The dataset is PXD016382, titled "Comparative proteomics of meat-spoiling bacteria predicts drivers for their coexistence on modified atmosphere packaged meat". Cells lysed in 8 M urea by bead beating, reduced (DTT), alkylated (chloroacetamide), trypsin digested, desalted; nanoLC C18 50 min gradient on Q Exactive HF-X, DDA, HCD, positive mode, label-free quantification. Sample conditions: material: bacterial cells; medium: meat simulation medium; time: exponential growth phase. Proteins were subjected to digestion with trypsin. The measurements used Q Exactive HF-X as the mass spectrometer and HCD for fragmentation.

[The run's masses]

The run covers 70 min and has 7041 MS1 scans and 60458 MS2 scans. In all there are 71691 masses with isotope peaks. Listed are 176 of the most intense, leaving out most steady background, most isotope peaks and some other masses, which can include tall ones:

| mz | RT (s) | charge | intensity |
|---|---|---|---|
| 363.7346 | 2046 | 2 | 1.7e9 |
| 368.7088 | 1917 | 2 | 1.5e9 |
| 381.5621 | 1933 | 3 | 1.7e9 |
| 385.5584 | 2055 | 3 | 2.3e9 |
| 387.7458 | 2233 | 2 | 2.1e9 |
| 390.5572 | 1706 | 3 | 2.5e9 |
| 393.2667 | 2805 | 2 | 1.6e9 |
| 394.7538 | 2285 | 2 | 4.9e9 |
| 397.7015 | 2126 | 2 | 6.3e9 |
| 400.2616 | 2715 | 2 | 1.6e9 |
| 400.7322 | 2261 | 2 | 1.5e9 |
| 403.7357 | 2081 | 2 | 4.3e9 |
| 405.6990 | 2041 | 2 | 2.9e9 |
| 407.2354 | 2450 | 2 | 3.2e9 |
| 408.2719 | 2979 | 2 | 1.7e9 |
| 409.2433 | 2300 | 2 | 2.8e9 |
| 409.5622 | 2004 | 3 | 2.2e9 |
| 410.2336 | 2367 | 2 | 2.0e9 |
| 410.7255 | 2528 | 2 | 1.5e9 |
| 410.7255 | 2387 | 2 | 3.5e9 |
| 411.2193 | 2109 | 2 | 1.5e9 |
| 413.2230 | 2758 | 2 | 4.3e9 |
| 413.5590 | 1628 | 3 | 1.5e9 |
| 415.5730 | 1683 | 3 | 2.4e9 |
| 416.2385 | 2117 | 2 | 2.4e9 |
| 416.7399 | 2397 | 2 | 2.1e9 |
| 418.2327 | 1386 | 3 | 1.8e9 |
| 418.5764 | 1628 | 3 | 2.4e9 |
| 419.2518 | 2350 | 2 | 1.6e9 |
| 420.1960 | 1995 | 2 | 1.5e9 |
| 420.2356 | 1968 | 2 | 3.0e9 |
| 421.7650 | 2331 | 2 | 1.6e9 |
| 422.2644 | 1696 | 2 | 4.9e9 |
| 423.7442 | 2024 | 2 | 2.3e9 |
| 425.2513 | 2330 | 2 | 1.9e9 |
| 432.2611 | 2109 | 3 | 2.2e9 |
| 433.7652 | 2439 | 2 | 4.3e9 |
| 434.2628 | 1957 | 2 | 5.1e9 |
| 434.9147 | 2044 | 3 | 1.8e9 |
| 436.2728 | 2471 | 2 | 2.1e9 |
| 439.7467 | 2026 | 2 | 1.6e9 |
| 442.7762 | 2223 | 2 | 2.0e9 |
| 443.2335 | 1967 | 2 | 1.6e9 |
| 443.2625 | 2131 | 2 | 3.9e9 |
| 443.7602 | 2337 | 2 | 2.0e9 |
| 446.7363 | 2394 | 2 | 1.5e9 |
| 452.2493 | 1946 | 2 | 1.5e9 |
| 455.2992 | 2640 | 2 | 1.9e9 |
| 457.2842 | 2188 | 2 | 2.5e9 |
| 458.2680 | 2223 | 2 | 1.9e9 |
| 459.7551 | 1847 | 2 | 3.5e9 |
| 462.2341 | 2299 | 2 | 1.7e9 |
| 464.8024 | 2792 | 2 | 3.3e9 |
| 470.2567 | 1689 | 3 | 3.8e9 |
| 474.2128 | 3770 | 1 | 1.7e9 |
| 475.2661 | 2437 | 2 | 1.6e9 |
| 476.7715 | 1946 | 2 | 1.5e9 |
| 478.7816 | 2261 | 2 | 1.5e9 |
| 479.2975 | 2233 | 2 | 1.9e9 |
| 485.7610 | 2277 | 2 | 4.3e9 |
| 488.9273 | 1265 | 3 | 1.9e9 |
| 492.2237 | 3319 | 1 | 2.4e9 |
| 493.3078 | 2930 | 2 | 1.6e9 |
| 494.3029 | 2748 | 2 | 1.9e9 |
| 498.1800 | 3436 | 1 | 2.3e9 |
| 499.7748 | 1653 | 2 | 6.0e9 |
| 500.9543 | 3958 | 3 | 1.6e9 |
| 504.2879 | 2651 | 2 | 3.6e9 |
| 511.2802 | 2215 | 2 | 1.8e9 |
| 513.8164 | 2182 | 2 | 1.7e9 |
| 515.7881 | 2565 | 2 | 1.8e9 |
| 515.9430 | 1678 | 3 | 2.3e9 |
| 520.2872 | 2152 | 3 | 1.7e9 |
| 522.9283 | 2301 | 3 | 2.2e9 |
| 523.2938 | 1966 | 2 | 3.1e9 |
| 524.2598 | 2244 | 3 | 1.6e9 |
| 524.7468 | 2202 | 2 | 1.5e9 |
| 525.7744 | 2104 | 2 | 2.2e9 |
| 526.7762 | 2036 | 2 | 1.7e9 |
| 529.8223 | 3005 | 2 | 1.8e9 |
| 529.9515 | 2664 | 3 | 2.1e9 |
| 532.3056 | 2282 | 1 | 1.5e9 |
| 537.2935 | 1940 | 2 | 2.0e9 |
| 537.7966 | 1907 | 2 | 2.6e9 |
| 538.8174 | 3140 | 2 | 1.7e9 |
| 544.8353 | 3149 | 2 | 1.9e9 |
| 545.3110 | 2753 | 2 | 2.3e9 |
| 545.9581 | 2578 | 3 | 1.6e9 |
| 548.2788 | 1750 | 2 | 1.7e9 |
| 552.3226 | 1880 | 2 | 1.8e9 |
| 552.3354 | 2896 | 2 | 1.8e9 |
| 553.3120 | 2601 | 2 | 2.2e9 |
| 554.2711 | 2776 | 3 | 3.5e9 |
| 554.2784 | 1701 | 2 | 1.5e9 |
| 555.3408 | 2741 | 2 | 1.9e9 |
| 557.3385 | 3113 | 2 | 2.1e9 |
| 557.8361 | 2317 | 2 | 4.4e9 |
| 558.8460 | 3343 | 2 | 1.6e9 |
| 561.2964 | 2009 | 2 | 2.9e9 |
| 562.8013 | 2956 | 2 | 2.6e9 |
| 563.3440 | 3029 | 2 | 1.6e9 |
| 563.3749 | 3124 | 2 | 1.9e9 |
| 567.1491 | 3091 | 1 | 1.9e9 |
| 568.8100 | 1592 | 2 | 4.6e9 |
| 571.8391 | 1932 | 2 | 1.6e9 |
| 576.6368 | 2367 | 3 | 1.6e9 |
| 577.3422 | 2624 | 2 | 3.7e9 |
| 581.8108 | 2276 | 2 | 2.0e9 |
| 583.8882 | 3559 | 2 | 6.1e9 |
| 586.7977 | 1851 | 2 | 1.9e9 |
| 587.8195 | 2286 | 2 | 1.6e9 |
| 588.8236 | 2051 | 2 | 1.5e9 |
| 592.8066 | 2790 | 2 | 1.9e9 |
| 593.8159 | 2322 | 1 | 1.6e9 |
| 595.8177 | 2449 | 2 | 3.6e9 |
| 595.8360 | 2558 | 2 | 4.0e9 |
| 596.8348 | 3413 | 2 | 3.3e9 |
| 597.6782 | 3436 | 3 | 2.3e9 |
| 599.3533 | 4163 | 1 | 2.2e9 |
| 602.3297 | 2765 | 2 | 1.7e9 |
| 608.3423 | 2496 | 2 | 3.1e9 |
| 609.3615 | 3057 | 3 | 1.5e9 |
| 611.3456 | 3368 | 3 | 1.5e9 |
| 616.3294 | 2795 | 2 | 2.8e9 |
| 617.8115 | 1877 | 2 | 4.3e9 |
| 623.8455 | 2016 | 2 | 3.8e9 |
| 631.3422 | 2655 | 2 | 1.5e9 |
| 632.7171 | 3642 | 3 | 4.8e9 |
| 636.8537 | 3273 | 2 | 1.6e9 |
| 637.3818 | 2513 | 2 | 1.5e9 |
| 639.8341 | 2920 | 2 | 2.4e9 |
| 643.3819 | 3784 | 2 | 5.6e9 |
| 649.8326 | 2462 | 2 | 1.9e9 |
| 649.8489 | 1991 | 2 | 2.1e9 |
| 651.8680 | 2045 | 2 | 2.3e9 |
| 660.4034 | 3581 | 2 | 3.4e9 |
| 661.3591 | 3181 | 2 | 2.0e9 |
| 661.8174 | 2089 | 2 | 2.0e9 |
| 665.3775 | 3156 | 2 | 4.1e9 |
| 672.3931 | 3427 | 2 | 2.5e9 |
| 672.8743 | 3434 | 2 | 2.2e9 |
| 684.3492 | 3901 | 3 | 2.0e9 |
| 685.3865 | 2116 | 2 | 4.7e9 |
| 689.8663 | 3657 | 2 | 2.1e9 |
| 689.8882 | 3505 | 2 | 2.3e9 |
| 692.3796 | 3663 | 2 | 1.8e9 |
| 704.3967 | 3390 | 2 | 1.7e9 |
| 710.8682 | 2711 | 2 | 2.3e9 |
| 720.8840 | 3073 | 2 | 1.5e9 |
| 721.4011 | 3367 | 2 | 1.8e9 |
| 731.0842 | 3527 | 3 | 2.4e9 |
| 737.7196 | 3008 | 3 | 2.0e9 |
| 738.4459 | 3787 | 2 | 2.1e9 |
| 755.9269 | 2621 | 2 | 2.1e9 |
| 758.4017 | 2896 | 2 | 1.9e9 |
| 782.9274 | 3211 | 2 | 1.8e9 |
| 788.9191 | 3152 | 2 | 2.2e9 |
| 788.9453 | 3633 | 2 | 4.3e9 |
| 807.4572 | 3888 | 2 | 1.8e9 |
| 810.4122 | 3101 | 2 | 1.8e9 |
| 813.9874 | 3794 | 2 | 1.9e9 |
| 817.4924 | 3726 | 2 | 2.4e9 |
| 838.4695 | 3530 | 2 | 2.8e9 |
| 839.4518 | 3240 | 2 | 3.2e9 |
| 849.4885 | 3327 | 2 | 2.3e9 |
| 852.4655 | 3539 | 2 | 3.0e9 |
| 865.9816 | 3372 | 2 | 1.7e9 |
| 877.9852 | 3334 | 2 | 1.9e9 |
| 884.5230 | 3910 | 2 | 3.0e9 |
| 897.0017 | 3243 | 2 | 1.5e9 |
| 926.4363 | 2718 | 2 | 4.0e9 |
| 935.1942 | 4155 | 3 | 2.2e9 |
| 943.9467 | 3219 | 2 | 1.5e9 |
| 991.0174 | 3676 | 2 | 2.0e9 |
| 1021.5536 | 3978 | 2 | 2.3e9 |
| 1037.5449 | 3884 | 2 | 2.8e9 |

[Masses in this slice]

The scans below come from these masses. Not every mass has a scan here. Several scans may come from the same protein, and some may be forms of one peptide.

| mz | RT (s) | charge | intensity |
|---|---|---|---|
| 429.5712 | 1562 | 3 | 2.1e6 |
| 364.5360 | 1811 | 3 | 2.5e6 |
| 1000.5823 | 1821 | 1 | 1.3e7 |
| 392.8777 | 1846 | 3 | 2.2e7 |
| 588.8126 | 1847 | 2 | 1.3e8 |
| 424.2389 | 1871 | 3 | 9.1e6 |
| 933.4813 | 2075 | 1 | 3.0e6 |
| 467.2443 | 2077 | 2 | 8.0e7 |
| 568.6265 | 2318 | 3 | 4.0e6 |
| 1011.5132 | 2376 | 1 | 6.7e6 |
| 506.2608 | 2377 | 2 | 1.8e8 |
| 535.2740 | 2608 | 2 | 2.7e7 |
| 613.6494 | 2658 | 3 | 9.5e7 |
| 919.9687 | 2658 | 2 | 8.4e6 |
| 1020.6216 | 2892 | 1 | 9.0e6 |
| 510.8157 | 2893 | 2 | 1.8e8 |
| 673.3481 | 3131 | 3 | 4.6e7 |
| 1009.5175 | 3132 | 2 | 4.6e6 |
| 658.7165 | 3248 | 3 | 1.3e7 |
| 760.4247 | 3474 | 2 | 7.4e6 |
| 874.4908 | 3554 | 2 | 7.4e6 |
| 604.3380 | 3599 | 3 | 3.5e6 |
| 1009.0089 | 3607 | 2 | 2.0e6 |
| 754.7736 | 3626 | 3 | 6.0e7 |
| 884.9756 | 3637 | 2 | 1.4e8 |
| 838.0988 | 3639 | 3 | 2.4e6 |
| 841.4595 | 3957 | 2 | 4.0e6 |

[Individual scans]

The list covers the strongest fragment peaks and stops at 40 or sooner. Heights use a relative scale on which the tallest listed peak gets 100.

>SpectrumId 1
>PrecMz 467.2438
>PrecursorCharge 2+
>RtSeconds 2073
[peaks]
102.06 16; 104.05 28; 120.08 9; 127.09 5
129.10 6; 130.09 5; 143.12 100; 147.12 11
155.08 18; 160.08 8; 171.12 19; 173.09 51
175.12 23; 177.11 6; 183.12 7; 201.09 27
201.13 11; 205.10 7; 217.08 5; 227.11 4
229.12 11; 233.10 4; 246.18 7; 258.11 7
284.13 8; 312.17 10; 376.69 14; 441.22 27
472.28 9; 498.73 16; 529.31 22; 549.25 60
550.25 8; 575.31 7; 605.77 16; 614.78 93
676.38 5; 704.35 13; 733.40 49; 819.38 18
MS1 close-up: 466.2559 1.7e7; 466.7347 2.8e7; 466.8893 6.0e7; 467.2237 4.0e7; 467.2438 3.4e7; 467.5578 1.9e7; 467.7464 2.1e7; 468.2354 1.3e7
Suggested sequence: AEGFGPEVK
Estimated confidence: 99%
Peaks accounted for: imm(E) (102.06), imm(F) (120.08), y_1-H2O+ (129.10), y_1-NH3+ (130.09), y_1+ (147.12), a_2+ (173.09), b_2+ (201.09), y_2+ (246.18), b_3+ (258.11), int GPE (284.13), y_4+ (472.28), y_5+ (529.31), y_6+ (676.38), y_7+ (733.40)

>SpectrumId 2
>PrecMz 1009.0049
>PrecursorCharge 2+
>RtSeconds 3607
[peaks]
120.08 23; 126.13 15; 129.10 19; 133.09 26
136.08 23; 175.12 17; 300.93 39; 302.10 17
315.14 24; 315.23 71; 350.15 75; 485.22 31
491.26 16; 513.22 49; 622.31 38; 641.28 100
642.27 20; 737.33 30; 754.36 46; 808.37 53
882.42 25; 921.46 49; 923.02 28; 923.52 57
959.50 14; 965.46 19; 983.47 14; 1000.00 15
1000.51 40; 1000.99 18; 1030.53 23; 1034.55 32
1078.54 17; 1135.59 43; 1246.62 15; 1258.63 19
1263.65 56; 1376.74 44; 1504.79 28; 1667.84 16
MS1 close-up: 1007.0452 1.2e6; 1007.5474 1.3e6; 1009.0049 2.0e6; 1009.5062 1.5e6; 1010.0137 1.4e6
Suggested sequence: [-17.0265]-QTHYQLQTLLADMSQTR
Estimated confidence: 99%
Peaks accounted for: imm(Y) (136.08), y_1+ (175.12), b_3+ (350.15), a_4+ (485.22), y_4+ (491.26), b_4+ (513.22), y_5+ (622.31), b_5+ (641.28), y_6+ (737.33), b_6+ (754.36), y_7+ (808.37), b_7+ (882.42), y_8+ (921.46), b_8-H2O+ (965.46), b_8+ (983.47), precursor-H2O++ (1000.00), precursor-NH3++ (1000.51), y_9+ (1034.55), b_9-H2O+ (1078.54), y_10+ (1135.59), y_11-NH3+ (1246.62), y_11+ (1263.65), y_12+ (1376.74), y_13+ (1504.79), y_14+ (1667.84)

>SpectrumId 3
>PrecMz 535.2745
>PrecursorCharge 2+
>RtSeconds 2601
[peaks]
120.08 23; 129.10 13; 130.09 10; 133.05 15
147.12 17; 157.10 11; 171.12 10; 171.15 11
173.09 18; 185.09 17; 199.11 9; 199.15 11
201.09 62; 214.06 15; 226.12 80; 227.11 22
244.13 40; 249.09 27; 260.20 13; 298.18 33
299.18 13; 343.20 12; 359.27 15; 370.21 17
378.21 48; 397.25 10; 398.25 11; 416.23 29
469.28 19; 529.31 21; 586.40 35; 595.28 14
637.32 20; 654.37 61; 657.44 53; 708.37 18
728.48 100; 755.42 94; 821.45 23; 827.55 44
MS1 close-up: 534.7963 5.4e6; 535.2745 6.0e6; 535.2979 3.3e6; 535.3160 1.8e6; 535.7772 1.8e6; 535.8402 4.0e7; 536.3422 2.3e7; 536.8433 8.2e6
Suggested sequence: TM[+15.9949]IIGDFEK
Estimated confidence: 90%
Peaks accounted for: imm(F) (120.08), y_1-H2O+ (129.10), y_1-NH3+ (130.09), y_1+ (147.12), b_2-CH4SO+ (185.09), b_2+ (249.09), b_3-CH4SO+ (298.18), y_5+ (595.28), y_6+ (708.37), y_7+ (821.45)
Likely interfering peptide: GSVVAAGAVVIK (2+), giving b_3+ (244.13), y_2+ (260.20), b_4+ (343.20), y_3+ (359.27), y_6+ (586.40), y_7+ (657.44), y_8+ (728.48), y_9+ (827.55)

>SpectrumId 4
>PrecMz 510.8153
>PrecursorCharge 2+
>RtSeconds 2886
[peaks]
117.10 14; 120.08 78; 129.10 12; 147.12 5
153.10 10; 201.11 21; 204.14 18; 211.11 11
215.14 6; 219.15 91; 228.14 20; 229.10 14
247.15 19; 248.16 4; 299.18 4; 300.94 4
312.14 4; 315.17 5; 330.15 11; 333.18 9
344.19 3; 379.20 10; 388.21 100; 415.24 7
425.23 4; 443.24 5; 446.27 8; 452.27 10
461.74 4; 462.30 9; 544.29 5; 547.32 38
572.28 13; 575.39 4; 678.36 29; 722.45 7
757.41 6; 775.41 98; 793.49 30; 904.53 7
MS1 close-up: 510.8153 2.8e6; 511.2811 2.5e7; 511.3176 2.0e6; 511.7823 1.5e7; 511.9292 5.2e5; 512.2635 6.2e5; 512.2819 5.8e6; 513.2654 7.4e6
Suggested sequence: VQAFITLTK
Estimated confidence: 99%
Peaks accounted for: imm(F) (120.08), y_1-H2O+ (129.10), y_1+ (147.12), b_2-NH3+ (211.11), b_2+ (228.14), y_2+ (248.16), b_3+ (299.18), y_8-H2O++ (452.27), y_4+ (462.30), y_5+ (575.39), y_6+ (722.45), y_7+ (793.49), y_8-NH3+ (904.53)
Likely interfering peptide: VFPMTLEGK (2+), giving y_2+ (204.14), b_2+ (247.15), y_3+ (333.18), y_4+ (446.27), y_5+ (547.32), y_6+ (678.36), y_7+ (775.41)

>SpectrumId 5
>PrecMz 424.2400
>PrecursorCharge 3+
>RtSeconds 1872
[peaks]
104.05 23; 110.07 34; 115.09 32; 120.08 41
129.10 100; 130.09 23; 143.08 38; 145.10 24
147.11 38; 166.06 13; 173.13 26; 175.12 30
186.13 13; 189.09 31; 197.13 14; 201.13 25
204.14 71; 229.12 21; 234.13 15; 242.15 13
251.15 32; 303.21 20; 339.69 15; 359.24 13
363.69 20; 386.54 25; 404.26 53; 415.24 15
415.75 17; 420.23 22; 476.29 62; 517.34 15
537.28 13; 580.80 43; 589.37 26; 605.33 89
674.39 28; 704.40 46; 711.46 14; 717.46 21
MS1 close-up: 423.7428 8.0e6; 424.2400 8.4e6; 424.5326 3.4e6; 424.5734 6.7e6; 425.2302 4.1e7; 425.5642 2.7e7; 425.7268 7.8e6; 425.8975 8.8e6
Suggested sequence: LHEKDMITVGK
Estimated confidence: 99%
Peaks accounted for: imm(M) (104.05), imm(H) (110.07), y_1-H2O+ (129.10), y_1-NH3+ (130.09), y_1+ (147.11), y_2-H2O+ (186.13), y_2+ (204.14), b_2+ (251.15), y_3+ (303.21), y_10+++ (386.54), y_4+ (404.26), y_5+ (517.34)

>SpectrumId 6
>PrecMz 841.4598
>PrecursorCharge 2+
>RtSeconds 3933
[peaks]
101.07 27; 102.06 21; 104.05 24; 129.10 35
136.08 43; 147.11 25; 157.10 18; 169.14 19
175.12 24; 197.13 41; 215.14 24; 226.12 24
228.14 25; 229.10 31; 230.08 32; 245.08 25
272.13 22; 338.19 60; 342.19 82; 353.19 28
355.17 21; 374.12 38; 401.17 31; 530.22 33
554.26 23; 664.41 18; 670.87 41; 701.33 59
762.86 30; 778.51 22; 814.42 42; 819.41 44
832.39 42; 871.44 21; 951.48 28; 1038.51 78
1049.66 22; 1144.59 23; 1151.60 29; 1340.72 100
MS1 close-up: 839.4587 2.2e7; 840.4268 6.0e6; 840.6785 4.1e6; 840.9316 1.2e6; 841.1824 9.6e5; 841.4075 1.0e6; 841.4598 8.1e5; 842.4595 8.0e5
Suggested sequence: MPIPVMNALIYYTR
Estimated confidence: 90%
Peaks accounted for: imm(M) (104.05), imm(Y) (136.08), y_1+ (175.12), b_2+ (229.10), b_3+ (342.19), y_11++ (670.87), y_9+ (1144.59), y_11+ (1340.72)

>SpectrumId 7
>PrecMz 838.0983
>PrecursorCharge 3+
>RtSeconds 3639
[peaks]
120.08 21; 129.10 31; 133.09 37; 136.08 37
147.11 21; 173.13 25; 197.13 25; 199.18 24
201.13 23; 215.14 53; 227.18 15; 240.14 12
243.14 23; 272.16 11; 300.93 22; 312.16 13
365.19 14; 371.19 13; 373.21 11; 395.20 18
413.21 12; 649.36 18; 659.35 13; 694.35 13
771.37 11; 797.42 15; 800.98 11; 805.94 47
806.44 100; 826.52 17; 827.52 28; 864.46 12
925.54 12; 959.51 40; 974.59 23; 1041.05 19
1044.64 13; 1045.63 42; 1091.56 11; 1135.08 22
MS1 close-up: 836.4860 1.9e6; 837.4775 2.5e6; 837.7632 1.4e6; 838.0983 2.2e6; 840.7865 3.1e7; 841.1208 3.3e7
Suggested sequence: ELSTYGADPTIKELEAVETVMSK selected as M+1
Estimated confidence: 90%
Peaks accounted for: y_1-H2O+ (129.10), imm(Y) (136.08), y_1+ (147.11), a_2+ (215.14), b_2+ (243.14), b_3-H2O+ (312.16), y_3+ (365.19), b_4-H2O+ (413.21), y_6+ (694.35), y_8+ (864.46), y_18++ (959.51), y_19++ (1041.05), y_20++ (1091.56), y_21++ (1135.08)

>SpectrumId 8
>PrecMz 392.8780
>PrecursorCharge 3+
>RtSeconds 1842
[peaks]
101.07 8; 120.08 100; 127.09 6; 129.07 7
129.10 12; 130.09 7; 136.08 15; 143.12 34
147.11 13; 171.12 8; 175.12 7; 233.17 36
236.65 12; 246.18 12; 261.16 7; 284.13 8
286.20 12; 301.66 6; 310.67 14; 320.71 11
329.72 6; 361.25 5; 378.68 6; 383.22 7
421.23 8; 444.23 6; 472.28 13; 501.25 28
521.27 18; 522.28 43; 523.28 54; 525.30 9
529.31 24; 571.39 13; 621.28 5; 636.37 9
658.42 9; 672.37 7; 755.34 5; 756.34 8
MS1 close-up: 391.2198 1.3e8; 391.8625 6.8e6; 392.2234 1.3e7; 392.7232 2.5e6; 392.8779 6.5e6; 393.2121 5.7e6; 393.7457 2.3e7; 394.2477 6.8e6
Compared with scan 1, the neutral mass is about 243.14 Da heavier. The peaks in common include that scan's y_1+, y_2+, y_4+ and y_5+. Moved by the same mass: scan 1's b_2+ to 444.23 (b_4+ here), b_3+ to 501.25 (b_5+ here).
Suggested sequence: SRAEGFGPEVK
Estimated confidence: 99%
Peaks accounted for: imm(F) (120.08), y_1-H2O+ (129.10), y_1-NH3+ (130.09), y_1+ (147.11), y_4++ (236.65), y_2+ (246.18), int GPE (284.13), b_4+ (444.23), y_4+ (472.28), b_5+ (501.25), y_5+ (529.31)

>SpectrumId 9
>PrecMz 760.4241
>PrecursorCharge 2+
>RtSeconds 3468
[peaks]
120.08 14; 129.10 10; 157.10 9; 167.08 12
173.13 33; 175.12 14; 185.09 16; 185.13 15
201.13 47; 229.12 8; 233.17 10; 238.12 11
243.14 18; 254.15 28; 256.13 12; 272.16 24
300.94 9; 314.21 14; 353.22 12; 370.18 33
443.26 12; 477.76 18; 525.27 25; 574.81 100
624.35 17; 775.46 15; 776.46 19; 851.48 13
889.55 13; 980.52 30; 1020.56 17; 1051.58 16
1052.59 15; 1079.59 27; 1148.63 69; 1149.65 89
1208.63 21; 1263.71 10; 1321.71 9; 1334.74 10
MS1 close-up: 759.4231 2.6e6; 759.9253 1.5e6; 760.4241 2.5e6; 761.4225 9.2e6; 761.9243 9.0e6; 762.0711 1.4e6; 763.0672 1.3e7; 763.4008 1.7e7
Suggested sequence: EVTAVDLVNAVYAR
Estimated confidence: 55%
Other possibilities: IGLEEAARQGRYR selected as M+1 [15%]
Peaks accounted for, assuming the first: y_1+ (175.12), a_2+ (201.13), b_2+ (229.12), y_9+ (1020.56)

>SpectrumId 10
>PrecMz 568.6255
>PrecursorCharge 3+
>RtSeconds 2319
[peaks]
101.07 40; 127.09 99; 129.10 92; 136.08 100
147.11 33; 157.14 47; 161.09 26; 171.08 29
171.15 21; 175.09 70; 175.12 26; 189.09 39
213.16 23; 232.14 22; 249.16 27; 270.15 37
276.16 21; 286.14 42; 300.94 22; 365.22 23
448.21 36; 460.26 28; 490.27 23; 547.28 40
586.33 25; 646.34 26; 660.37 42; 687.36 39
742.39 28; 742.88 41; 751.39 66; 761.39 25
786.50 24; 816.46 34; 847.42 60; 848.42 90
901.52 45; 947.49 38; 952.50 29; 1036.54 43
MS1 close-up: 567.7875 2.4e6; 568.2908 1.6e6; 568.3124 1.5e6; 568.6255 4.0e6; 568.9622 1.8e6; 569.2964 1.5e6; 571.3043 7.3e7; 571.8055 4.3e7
Suggested sequence: AMQSDGNVDLEQLRK
Estimated confidence: 90%
Peaks accounted for: imm(Q) (101.07), y_1-H2O+ (129.10), y_1+ (147.11), a_2+ (175.09), y_10++ (586.33), y_12++ (687.36), y_13-H2O++ (742.39), y_13-NH3++ (742.88), y_13++ (751.39), y_6+ (786.50), y_7+ (901.52)

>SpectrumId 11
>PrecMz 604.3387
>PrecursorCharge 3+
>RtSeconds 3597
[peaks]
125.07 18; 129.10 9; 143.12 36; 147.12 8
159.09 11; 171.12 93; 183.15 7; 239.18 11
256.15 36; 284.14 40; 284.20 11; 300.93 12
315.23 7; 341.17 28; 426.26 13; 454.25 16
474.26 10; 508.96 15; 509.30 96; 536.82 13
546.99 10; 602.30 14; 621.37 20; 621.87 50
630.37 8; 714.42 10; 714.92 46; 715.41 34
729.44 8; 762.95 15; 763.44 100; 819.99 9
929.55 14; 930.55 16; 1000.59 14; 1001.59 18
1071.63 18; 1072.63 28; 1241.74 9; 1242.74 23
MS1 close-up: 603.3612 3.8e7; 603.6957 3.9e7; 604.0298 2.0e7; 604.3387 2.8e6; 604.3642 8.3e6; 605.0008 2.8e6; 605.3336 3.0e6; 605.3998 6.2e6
Suggested sequence: KMPIPVMNALIYYTR selected as M+1
Estimated confidence: 55%
Peaks accounted for: y_4+ (602.30)

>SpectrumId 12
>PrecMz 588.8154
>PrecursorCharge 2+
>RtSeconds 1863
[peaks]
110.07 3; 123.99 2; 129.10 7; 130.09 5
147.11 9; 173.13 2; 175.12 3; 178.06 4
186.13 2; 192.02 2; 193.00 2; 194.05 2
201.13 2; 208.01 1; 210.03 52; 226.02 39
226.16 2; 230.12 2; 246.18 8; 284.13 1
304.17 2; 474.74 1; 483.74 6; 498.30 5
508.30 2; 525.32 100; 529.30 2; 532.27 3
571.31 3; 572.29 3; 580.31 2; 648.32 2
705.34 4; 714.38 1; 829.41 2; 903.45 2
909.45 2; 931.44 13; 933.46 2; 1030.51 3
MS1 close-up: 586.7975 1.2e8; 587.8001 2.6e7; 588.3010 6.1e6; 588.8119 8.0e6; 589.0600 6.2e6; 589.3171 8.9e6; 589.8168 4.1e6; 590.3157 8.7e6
Same neutral mass as scan 8, in a different charge state and at about the same time. Shared peaks include scan 8's y_1+, y_2+ and y_5+.
Suggested sequence: SRAEGFGPEVK
Estimated confidence: 99%
Peaks accounted for: y_1-H2O+ (129.10), y_1-NH3+ (130.09), y_1+ (147.11), y_2+ (246.18), y_5+ (529.30), b_6+ (648.32), b_7+ (705.34), a_9+ (903.45), b_9+ (931.44), b_10+ (1030.51)

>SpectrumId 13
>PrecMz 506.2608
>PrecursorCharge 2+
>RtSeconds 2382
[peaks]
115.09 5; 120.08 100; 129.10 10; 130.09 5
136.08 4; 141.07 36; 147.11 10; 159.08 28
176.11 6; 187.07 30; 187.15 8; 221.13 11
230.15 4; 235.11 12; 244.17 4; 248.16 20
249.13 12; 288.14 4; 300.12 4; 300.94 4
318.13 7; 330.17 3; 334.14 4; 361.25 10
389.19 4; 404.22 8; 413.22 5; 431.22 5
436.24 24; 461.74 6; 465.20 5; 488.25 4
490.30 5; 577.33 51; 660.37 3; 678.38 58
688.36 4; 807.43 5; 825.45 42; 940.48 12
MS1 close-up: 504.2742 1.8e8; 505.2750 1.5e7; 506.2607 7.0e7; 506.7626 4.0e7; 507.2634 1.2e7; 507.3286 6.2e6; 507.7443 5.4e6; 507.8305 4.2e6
Suggested sequence: ADFTSEITK
Estimated confidence: 99%
Peaks accounted for: imm(F) (120.08), y_1-H2O+ (129.10), y_1-NH3+ (130.09), y_1+ (147.11), a_2+ (159.08), b_2+ (187.07), int FT-CO (221.13), y_2-H2O+ (230.15), y_2+ (248.16), int FT (249.13), int TSE-H2O (300.12), int TSE (318.13), int SEI (330.17), b_3+ (334.14), y_3+ (361.25), y_7-H2O++ (404.22), y_7++ (413.22), int TSEI (431.22), y_8-H2O++ (461.74), int FTSE (465.20), y_4+ (490.30), y_5+ (577.33), y_6-H2O+ (660.37), y_6+ (678.38), y_7-H2O+ (807.43), y_7+ (825.45), y_8+ (940.48)

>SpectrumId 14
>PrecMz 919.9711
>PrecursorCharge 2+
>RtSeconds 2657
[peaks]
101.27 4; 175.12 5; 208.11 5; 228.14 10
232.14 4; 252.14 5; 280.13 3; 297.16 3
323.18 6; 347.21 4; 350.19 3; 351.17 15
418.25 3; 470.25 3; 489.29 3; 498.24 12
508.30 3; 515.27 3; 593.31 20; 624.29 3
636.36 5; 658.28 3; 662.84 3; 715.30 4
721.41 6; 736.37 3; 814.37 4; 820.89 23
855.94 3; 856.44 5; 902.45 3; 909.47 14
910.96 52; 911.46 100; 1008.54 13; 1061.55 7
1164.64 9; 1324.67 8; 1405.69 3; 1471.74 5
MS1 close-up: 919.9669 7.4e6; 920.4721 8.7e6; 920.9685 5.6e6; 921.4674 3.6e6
Suggested sequence: QPAAFC[+57.0215]GVVGMKPTYGR
Estimated confidence: 99%
Peaks accounted for: y_1+ (175.12), b_2-H2O+ (208.11), y_2+ (232.14), b_3-NH3+ (280.13), b_3+ (297.16), b_4-H2O+ (350.19), b_4-NH3+ (351.17), b_5-NH3+ (498.24), b_5+ (515.27), y_5+ (593.31), b_6-NH3+ (658.28), y_12++ (662.84), b_7-NH3+ (715.30), y_6+ (721.41), y_13++ (736.37), b_8-NH3+ (814.37), y_16++ (855.94), y_16++ isotope (856.44), y_8+ (909.47), precursor-H2O++ (910.96), precursor-NH3++ (911.46), y_9+ (1008.54), y_11+ (1164.64), y_12+ (1324.67), y_13+ (1471.74)

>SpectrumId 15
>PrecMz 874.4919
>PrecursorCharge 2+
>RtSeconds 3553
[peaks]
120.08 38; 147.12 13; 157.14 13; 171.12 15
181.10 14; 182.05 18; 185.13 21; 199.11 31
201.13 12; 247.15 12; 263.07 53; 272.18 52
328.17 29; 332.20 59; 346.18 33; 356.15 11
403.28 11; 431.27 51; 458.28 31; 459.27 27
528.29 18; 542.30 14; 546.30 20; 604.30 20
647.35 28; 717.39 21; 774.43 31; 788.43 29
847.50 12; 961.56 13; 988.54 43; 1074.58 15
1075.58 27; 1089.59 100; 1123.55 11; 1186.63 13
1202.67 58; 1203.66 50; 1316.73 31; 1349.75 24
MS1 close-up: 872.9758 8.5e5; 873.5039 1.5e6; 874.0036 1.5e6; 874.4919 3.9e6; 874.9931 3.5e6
Suggested sequence: LSPTFITLSAINDEVK
Estimated confidence: 99%
Peaks accounted for: imm(F) (120.08), y_1+ (147.12), b_2+ (201.13), int PTF-H2O (328.17), int PTF (346.18), b_5-H2O+ (528.29), b_5+ (546.30), y_5+ (604.30), y_6+ (717.39), y_14++ (774.43), y_7+ (788.43), y_9+ (988.54), y_10+ (1089.59), y_11+ (1202.67), y_12+ (1349.75)

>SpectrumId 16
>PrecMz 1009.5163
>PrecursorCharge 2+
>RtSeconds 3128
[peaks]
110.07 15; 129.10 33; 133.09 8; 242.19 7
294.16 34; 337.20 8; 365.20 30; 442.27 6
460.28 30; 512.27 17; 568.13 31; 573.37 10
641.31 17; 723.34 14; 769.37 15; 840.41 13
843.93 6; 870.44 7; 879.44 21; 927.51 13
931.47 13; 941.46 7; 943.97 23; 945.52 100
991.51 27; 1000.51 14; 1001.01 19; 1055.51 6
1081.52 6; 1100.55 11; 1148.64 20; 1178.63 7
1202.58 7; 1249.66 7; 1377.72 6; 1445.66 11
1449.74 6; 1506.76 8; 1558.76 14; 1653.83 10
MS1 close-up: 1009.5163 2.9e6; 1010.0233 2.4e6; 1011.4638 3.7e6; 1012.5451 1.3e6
Suggested sequence: VGHAFEQATNFNELKAEL
Estimated confidence: 99%
Peaks accounted for: imm(H) (110.07), a_2+ (129.10), int LK (242.19), b_3+ (294.16), a_4+ (337.20), b_4+ (365.20), y_4-H2O+ (442.27), y_4+ (460.28), b_5+ (512.27), y_5+ (573.37), b_6+ (641.31), b_13++ (723.34), b_7+ (769.37), b_8+ (840.41), b_15++ (843.93), b_16-H2O++ (870.44), b_16++ (879.44), y_16++ (931.47), b_9+ (941.46), b_17++ (943.97), y_8-H2O+ (945.52), precursor-H2O++ (1000.51), precursor-NH3++ (1001.01), b_10+ (1055.51), y_10+ (1178.63), b_11+ (1202.58), y_11+ (1249.66), y_12+ (1377.72), b_13+ (1445.66), y_13+ (1506.76), b_14+ (1558.76), y_14+ (1653.83)

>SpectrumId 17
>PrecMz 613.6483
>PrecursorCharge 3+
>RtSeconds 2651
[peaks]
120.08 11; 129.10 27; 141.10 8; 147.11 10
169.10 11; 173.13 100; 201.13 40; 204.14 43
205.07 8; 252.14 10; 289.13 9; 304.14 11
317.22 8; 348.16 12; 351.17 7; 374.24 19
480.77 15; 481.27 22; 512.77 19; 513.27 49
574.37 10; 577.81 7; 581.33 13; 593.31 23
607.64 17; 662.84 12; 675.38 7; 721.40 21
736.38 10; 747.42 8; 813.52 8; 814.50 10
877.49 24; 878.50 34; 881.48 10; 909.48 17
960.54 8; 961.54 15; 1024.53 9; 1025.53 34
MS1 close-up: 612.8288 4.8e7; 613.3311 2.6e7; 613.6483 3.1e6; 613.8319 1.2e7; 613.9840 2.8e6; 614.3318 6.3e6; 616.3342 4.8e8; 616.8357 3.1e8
Same neutral mass as scan 14, at another charge and at about the same time. Shared peaks include scan 14's y_5+, y_8+, y_12++ and y_13++.
Suggested sequence: QPAAFC[+57.0215]GVVGMKPTYGR
Estimated confidence: 90%
Peaks accounted for: imm(F) (120.08), b_4-NH3+ (351.17), y_5+ (593.31), precursor-H2O+++ (607.64), y_12++ (662.84), y_13++ (736.38), y_8+ (909.48)
Likely interfering peptide: SIM[+15.9949]GVM[+15.9949]SLGIGK (2+), giving y_1+ (147.11), b_2+ (201.13), y_2+ (204.14), y_3+ (317.22), b_3+ (348.16), y_4+ (374.24), y_6+ (574.37), y_7+ (721.40), y_9+ (877.49), y_10+ (1024.53)

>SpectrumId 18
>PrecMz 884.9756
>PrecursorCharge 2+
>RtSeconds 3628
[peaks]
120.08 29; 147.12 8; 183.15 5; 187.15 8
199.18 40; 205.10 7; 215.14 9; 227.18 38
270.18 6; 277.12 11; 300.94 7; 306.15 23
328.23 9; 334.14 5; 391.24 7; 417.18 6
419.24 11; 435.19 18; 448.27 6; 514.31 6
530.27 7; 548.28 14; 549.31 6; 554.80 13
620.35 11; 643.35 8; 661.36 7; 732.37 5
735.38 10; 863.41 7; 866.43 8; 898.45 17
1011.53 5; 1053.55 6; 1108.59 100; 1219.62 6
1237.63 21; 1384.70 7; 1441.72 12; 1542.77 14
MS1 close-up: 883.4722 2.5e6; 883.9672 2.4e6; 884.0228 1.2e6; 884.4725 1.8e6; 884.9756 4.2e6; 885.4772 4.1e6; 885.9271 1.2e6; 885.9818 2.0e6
Suggested sequence: ILTGFEPIYDATAMVK
Estimated confidence: 99%
Peaks accounted for: imm(F) (120.08), y_1+ (147.12), int LT-CO (187.15), a_2+ (199.18), int GF (205.10), int LT (215.14), b_2+ (227.18), int FE (277.12), int TGF (306.15), b_3+ (328.23), int GFE (334.14), int LTGF (419.24), int TGFE (435.19), y_4+ (448.27), b_5-H2O+ (514.31), y_5+ (549.31), y_10++ (554.80), y_6+ (620.35), b_6-H2O+ (643.35), b_6+ (661.36), y_7+ (735.38), y_8+ (898.45), y_9+ (1011.53), y_10+ (1108.59), y_11-H2O+ (1219.62), y_11+ (1237.63), y_12+ (1384.70), y_13+ (1441.72), y_14+ (1542.77)

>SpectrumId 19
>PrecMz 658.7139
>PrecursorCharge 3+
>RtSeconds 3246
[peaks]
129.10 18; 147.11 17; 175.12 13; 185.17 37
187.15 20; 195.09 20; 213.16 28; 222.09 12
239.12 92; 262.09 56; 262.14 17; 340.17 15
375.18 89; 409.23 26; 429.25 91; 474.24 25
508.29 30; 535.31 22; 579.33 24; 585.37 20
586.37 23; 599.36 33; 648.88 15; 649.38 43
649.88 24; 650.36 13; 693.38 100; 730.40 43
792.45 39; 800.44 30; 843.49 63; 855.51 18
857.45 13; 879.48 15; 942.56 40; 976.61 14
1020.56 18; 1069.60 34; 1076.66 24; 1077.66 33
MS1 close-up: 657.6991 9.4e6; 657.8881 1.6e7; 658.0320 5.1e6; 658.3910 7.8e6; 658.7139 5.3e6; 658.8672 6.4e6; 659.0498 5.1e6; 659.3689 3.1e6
Suggested sequence: LVNKEVTAVDLVNAVYAR
Estimated confidence: 99%
Peaks accounted for: y_1+ (175.12), a_2+ (185.17), b_2+ (213.16), y_3+ (409.23), y_4+ (508.29), b_10++ (535.31), y_5+ (579.33), y_6+ (693.38), y_7+ (792.45), b_8+ (855.51), y_9+ (1020.56), b_10+ (1069.60)

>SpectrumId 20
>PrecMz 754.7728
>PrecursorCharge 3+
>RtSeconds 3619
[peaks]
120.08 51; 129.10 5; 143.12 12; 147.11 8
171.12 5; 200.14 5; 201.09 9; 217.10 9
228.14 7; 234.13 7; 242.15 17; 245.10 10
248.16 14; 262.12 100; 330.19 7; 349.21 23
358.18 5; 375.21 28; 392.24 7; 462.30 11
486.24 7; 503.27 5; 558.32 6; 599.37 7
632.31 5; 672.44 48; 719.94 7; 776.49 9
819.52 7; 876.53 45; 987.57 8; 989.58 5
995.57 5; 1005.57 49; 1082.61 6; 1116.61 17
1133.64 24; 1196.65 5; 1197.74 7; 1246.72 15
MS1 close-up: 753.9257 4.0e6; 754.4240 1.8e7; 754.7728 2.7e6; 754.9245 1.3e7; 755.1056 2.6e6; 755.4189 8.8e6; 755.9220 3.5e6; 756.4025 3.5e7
Suggested sequence: GIDPDNVLAGLPIGIKDNIVTK
Estimated confidence: 90%
Peaks accounted for: y_1-H2O+ (129.10), a_2+ (143.12), y_1+ (147.11), b_2+ (171.12), y_2+ (248.16), y_11++ (599.37), y_14++ (719.94), y_15++ (776.49), y_11+ (1197.74)
Likely interfering peptide: FNLQEGFPLLTTK (2+), giving b_2+ (262.12), y_3+ (349.21), b_3+ (375.21), y_4+ (462.30), b_4+ (503.27), b_5+ (632.31), y_6+ (672.44), y_8+ (876.53), y_9+ (1005.57), y_10+ (1133.64), y_11+ (1246.72)

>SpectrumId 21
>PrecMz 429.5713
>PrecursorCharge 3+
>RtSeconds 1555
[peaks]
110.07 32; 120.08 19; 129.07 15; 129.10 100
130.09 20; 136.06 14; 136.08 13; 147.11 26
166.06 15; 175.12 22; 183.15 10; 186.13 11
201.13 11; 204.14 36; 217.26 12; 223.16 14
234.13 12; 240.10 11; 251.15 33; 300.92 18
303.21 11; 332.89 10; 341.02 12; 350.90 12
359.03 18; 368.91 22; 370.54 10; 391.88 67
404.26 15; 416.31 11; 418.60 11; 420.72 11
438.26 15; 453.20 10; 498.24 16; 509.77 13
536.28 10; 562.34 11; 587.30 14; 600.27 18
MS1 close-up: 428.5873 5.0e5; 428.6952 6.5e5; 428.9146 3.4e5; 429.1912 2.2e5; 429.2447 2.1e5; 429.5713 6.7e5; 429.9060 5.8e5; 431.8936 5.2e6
Relative to scan 5, the neutral mass is about 15.99 Da heavier. Recurring here: scan 5's b_2+, y_1+ and y_2+.
Suggested sequence: LHEKDM[+15.9949]ITVGK
Estimated confidence: 90%
Peaks accounted for: imm(H) (110.07), y_1-NH3+ (130.09), y_1+ (147.11), y_2+ (204.14), a_2+ (223.16), b_2+ (251.15), y_9-H2O++ (509.77), y_10++ (587.30)

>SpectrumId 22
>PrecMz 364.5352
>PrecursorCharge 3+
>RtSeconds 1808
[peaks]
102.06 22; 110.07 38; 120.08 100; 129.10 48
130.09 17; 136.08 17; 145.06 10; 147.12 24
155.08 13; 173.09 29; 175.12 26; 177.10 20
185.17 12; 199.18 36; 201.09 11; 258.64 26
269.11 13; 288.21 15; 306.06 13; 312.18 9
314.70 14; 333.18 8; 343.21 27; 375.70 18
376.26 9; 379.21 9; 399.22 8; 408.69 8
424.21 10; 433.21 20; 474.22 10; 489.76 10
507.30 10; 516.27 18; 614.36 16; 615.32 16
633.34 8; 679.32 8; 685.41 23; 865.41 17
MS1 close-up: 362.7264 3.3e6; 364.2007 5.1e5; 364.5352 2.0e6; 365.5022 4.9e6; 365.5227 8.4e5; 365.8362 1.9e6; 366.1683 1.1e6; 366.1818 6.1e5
Suggested sequence: AEGFGPEVKR selected as M+2
Estimated confidence: 65%
Peaks accounted for: imm(E) (102.06), imm(F) (120.08), a_2+ (173.09), y_1+ (175.12), b_2+ (201.09), y_5++ (314.70), y_6++ (343.21), y_6+ (685.41)

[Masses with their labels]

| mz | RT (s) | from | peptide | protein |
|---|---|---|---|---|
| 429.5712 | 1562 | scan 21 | LHEKDM[+15.9949]ITVGK | gatA |
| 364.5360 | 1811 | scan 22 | AEGFGPEVKR selected as M+2 (uncertain) | gatA, if the peptide is right |
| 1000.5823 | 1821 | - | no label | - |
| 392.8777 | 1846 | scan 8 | SRAEGFGPEVK | gatA |
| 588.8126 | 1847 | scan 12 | SRAEGFGPEVK | gatA |
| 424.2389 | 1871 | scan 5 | LHEKDMITVGK | gatA |
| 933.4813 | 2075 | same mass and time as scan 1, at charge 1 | AEGFGPEVK | gatA |
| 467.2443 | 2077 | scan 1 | AEGFGPEVK | gatA |
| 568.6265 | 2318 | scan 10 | AMQSDGNVDLEQLRK | Uncharacterized protein (A0A1D2KYD2) |
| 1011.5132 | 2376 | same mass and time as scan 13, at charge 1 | ADFTSEITK | gatA |
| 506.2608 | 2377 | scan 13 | ADFTSEITK | gatA |
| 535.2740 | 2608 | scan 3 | TM[+15.9949]IIGDFEK | gatA |
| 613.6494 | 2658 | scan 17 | QPAAFC[+57.0215]GVVGMKPTYGR | gatA |
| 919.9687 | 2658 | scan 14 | QPAAFC[+57.0215]GVVGMKPTYGR | gatA |
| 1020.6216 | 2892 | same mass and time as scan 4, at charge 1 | VQAFITLTK | gatA |
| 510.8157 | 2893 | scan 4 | VQAFITLTK | gatA |
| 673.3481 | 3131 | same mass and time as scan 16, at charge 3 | VGHAFEQATNFNELKAEL | gatA |
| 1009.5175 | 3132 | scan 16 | VGHAFEQATNFNELKAEL | gatA |
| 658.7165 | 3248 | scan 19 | LVNKEVTAVDLVNAVYAR | gatA |
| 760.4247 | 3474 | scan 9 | EVTAVDLVNAVYAR (uncertain) | gatA, if the peptide is right |
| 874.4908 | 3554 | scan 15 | LSPTFITLSAINDEVK | Uncharacterized protein (A0A1D2KYD2) |
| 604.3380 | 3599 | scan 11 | KMPIPVMNALIYYTR selected as M+1 (uncertain) | Uncharacterized protein (A0A1D2KYD2), if the peptide is right |
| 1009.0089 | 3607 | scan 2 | [-17.0265]-QTHYQLQTLLADMSQTR | Uncharacterized protein (A0A1D2KYD2) |
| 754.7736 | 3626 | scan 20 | GIDPDNVLAGLPIGIKDNIVTK | gatA |
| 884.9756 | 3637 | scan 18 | ILTGFEPIYDATAMVK | gatA |
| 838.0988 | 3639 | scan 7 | ELSTYGADPTIKELEAVETVMSK selected as M+1 | Uncharacterized protein (A0A1D2KYD2) |
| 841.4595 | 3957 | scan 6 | MPIPVMNALIYYTR | Uncharacterized protein (A0A1D2KYD2) |

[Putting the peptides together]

- Scans 1, 3, 4, 5, 8, 12, 13, 14, 16, 17, 18, 19, 20 and 21: 11 peptides of Glutamyl-tRNA(Gln) amidotransferase subunit A (gatA, A0A1D2L951). These scans cover residues 15-32, 40-48, 62-83, 93-119, 179-195, 244-252, 344-354, 381-389 and 466-483 of its 483 residues. Scans 9 and 22 may belong here too.
- Scans 2, 6, 7, 10 and 15: 5 peptides of Uncharacterized protein (CNY62_08835, A0A1D2KYD2). These scans cover residues 67-83, 213-228, 252-266, 324-346 and 349-362 of its 489 residues. Scan 11 may belong here too.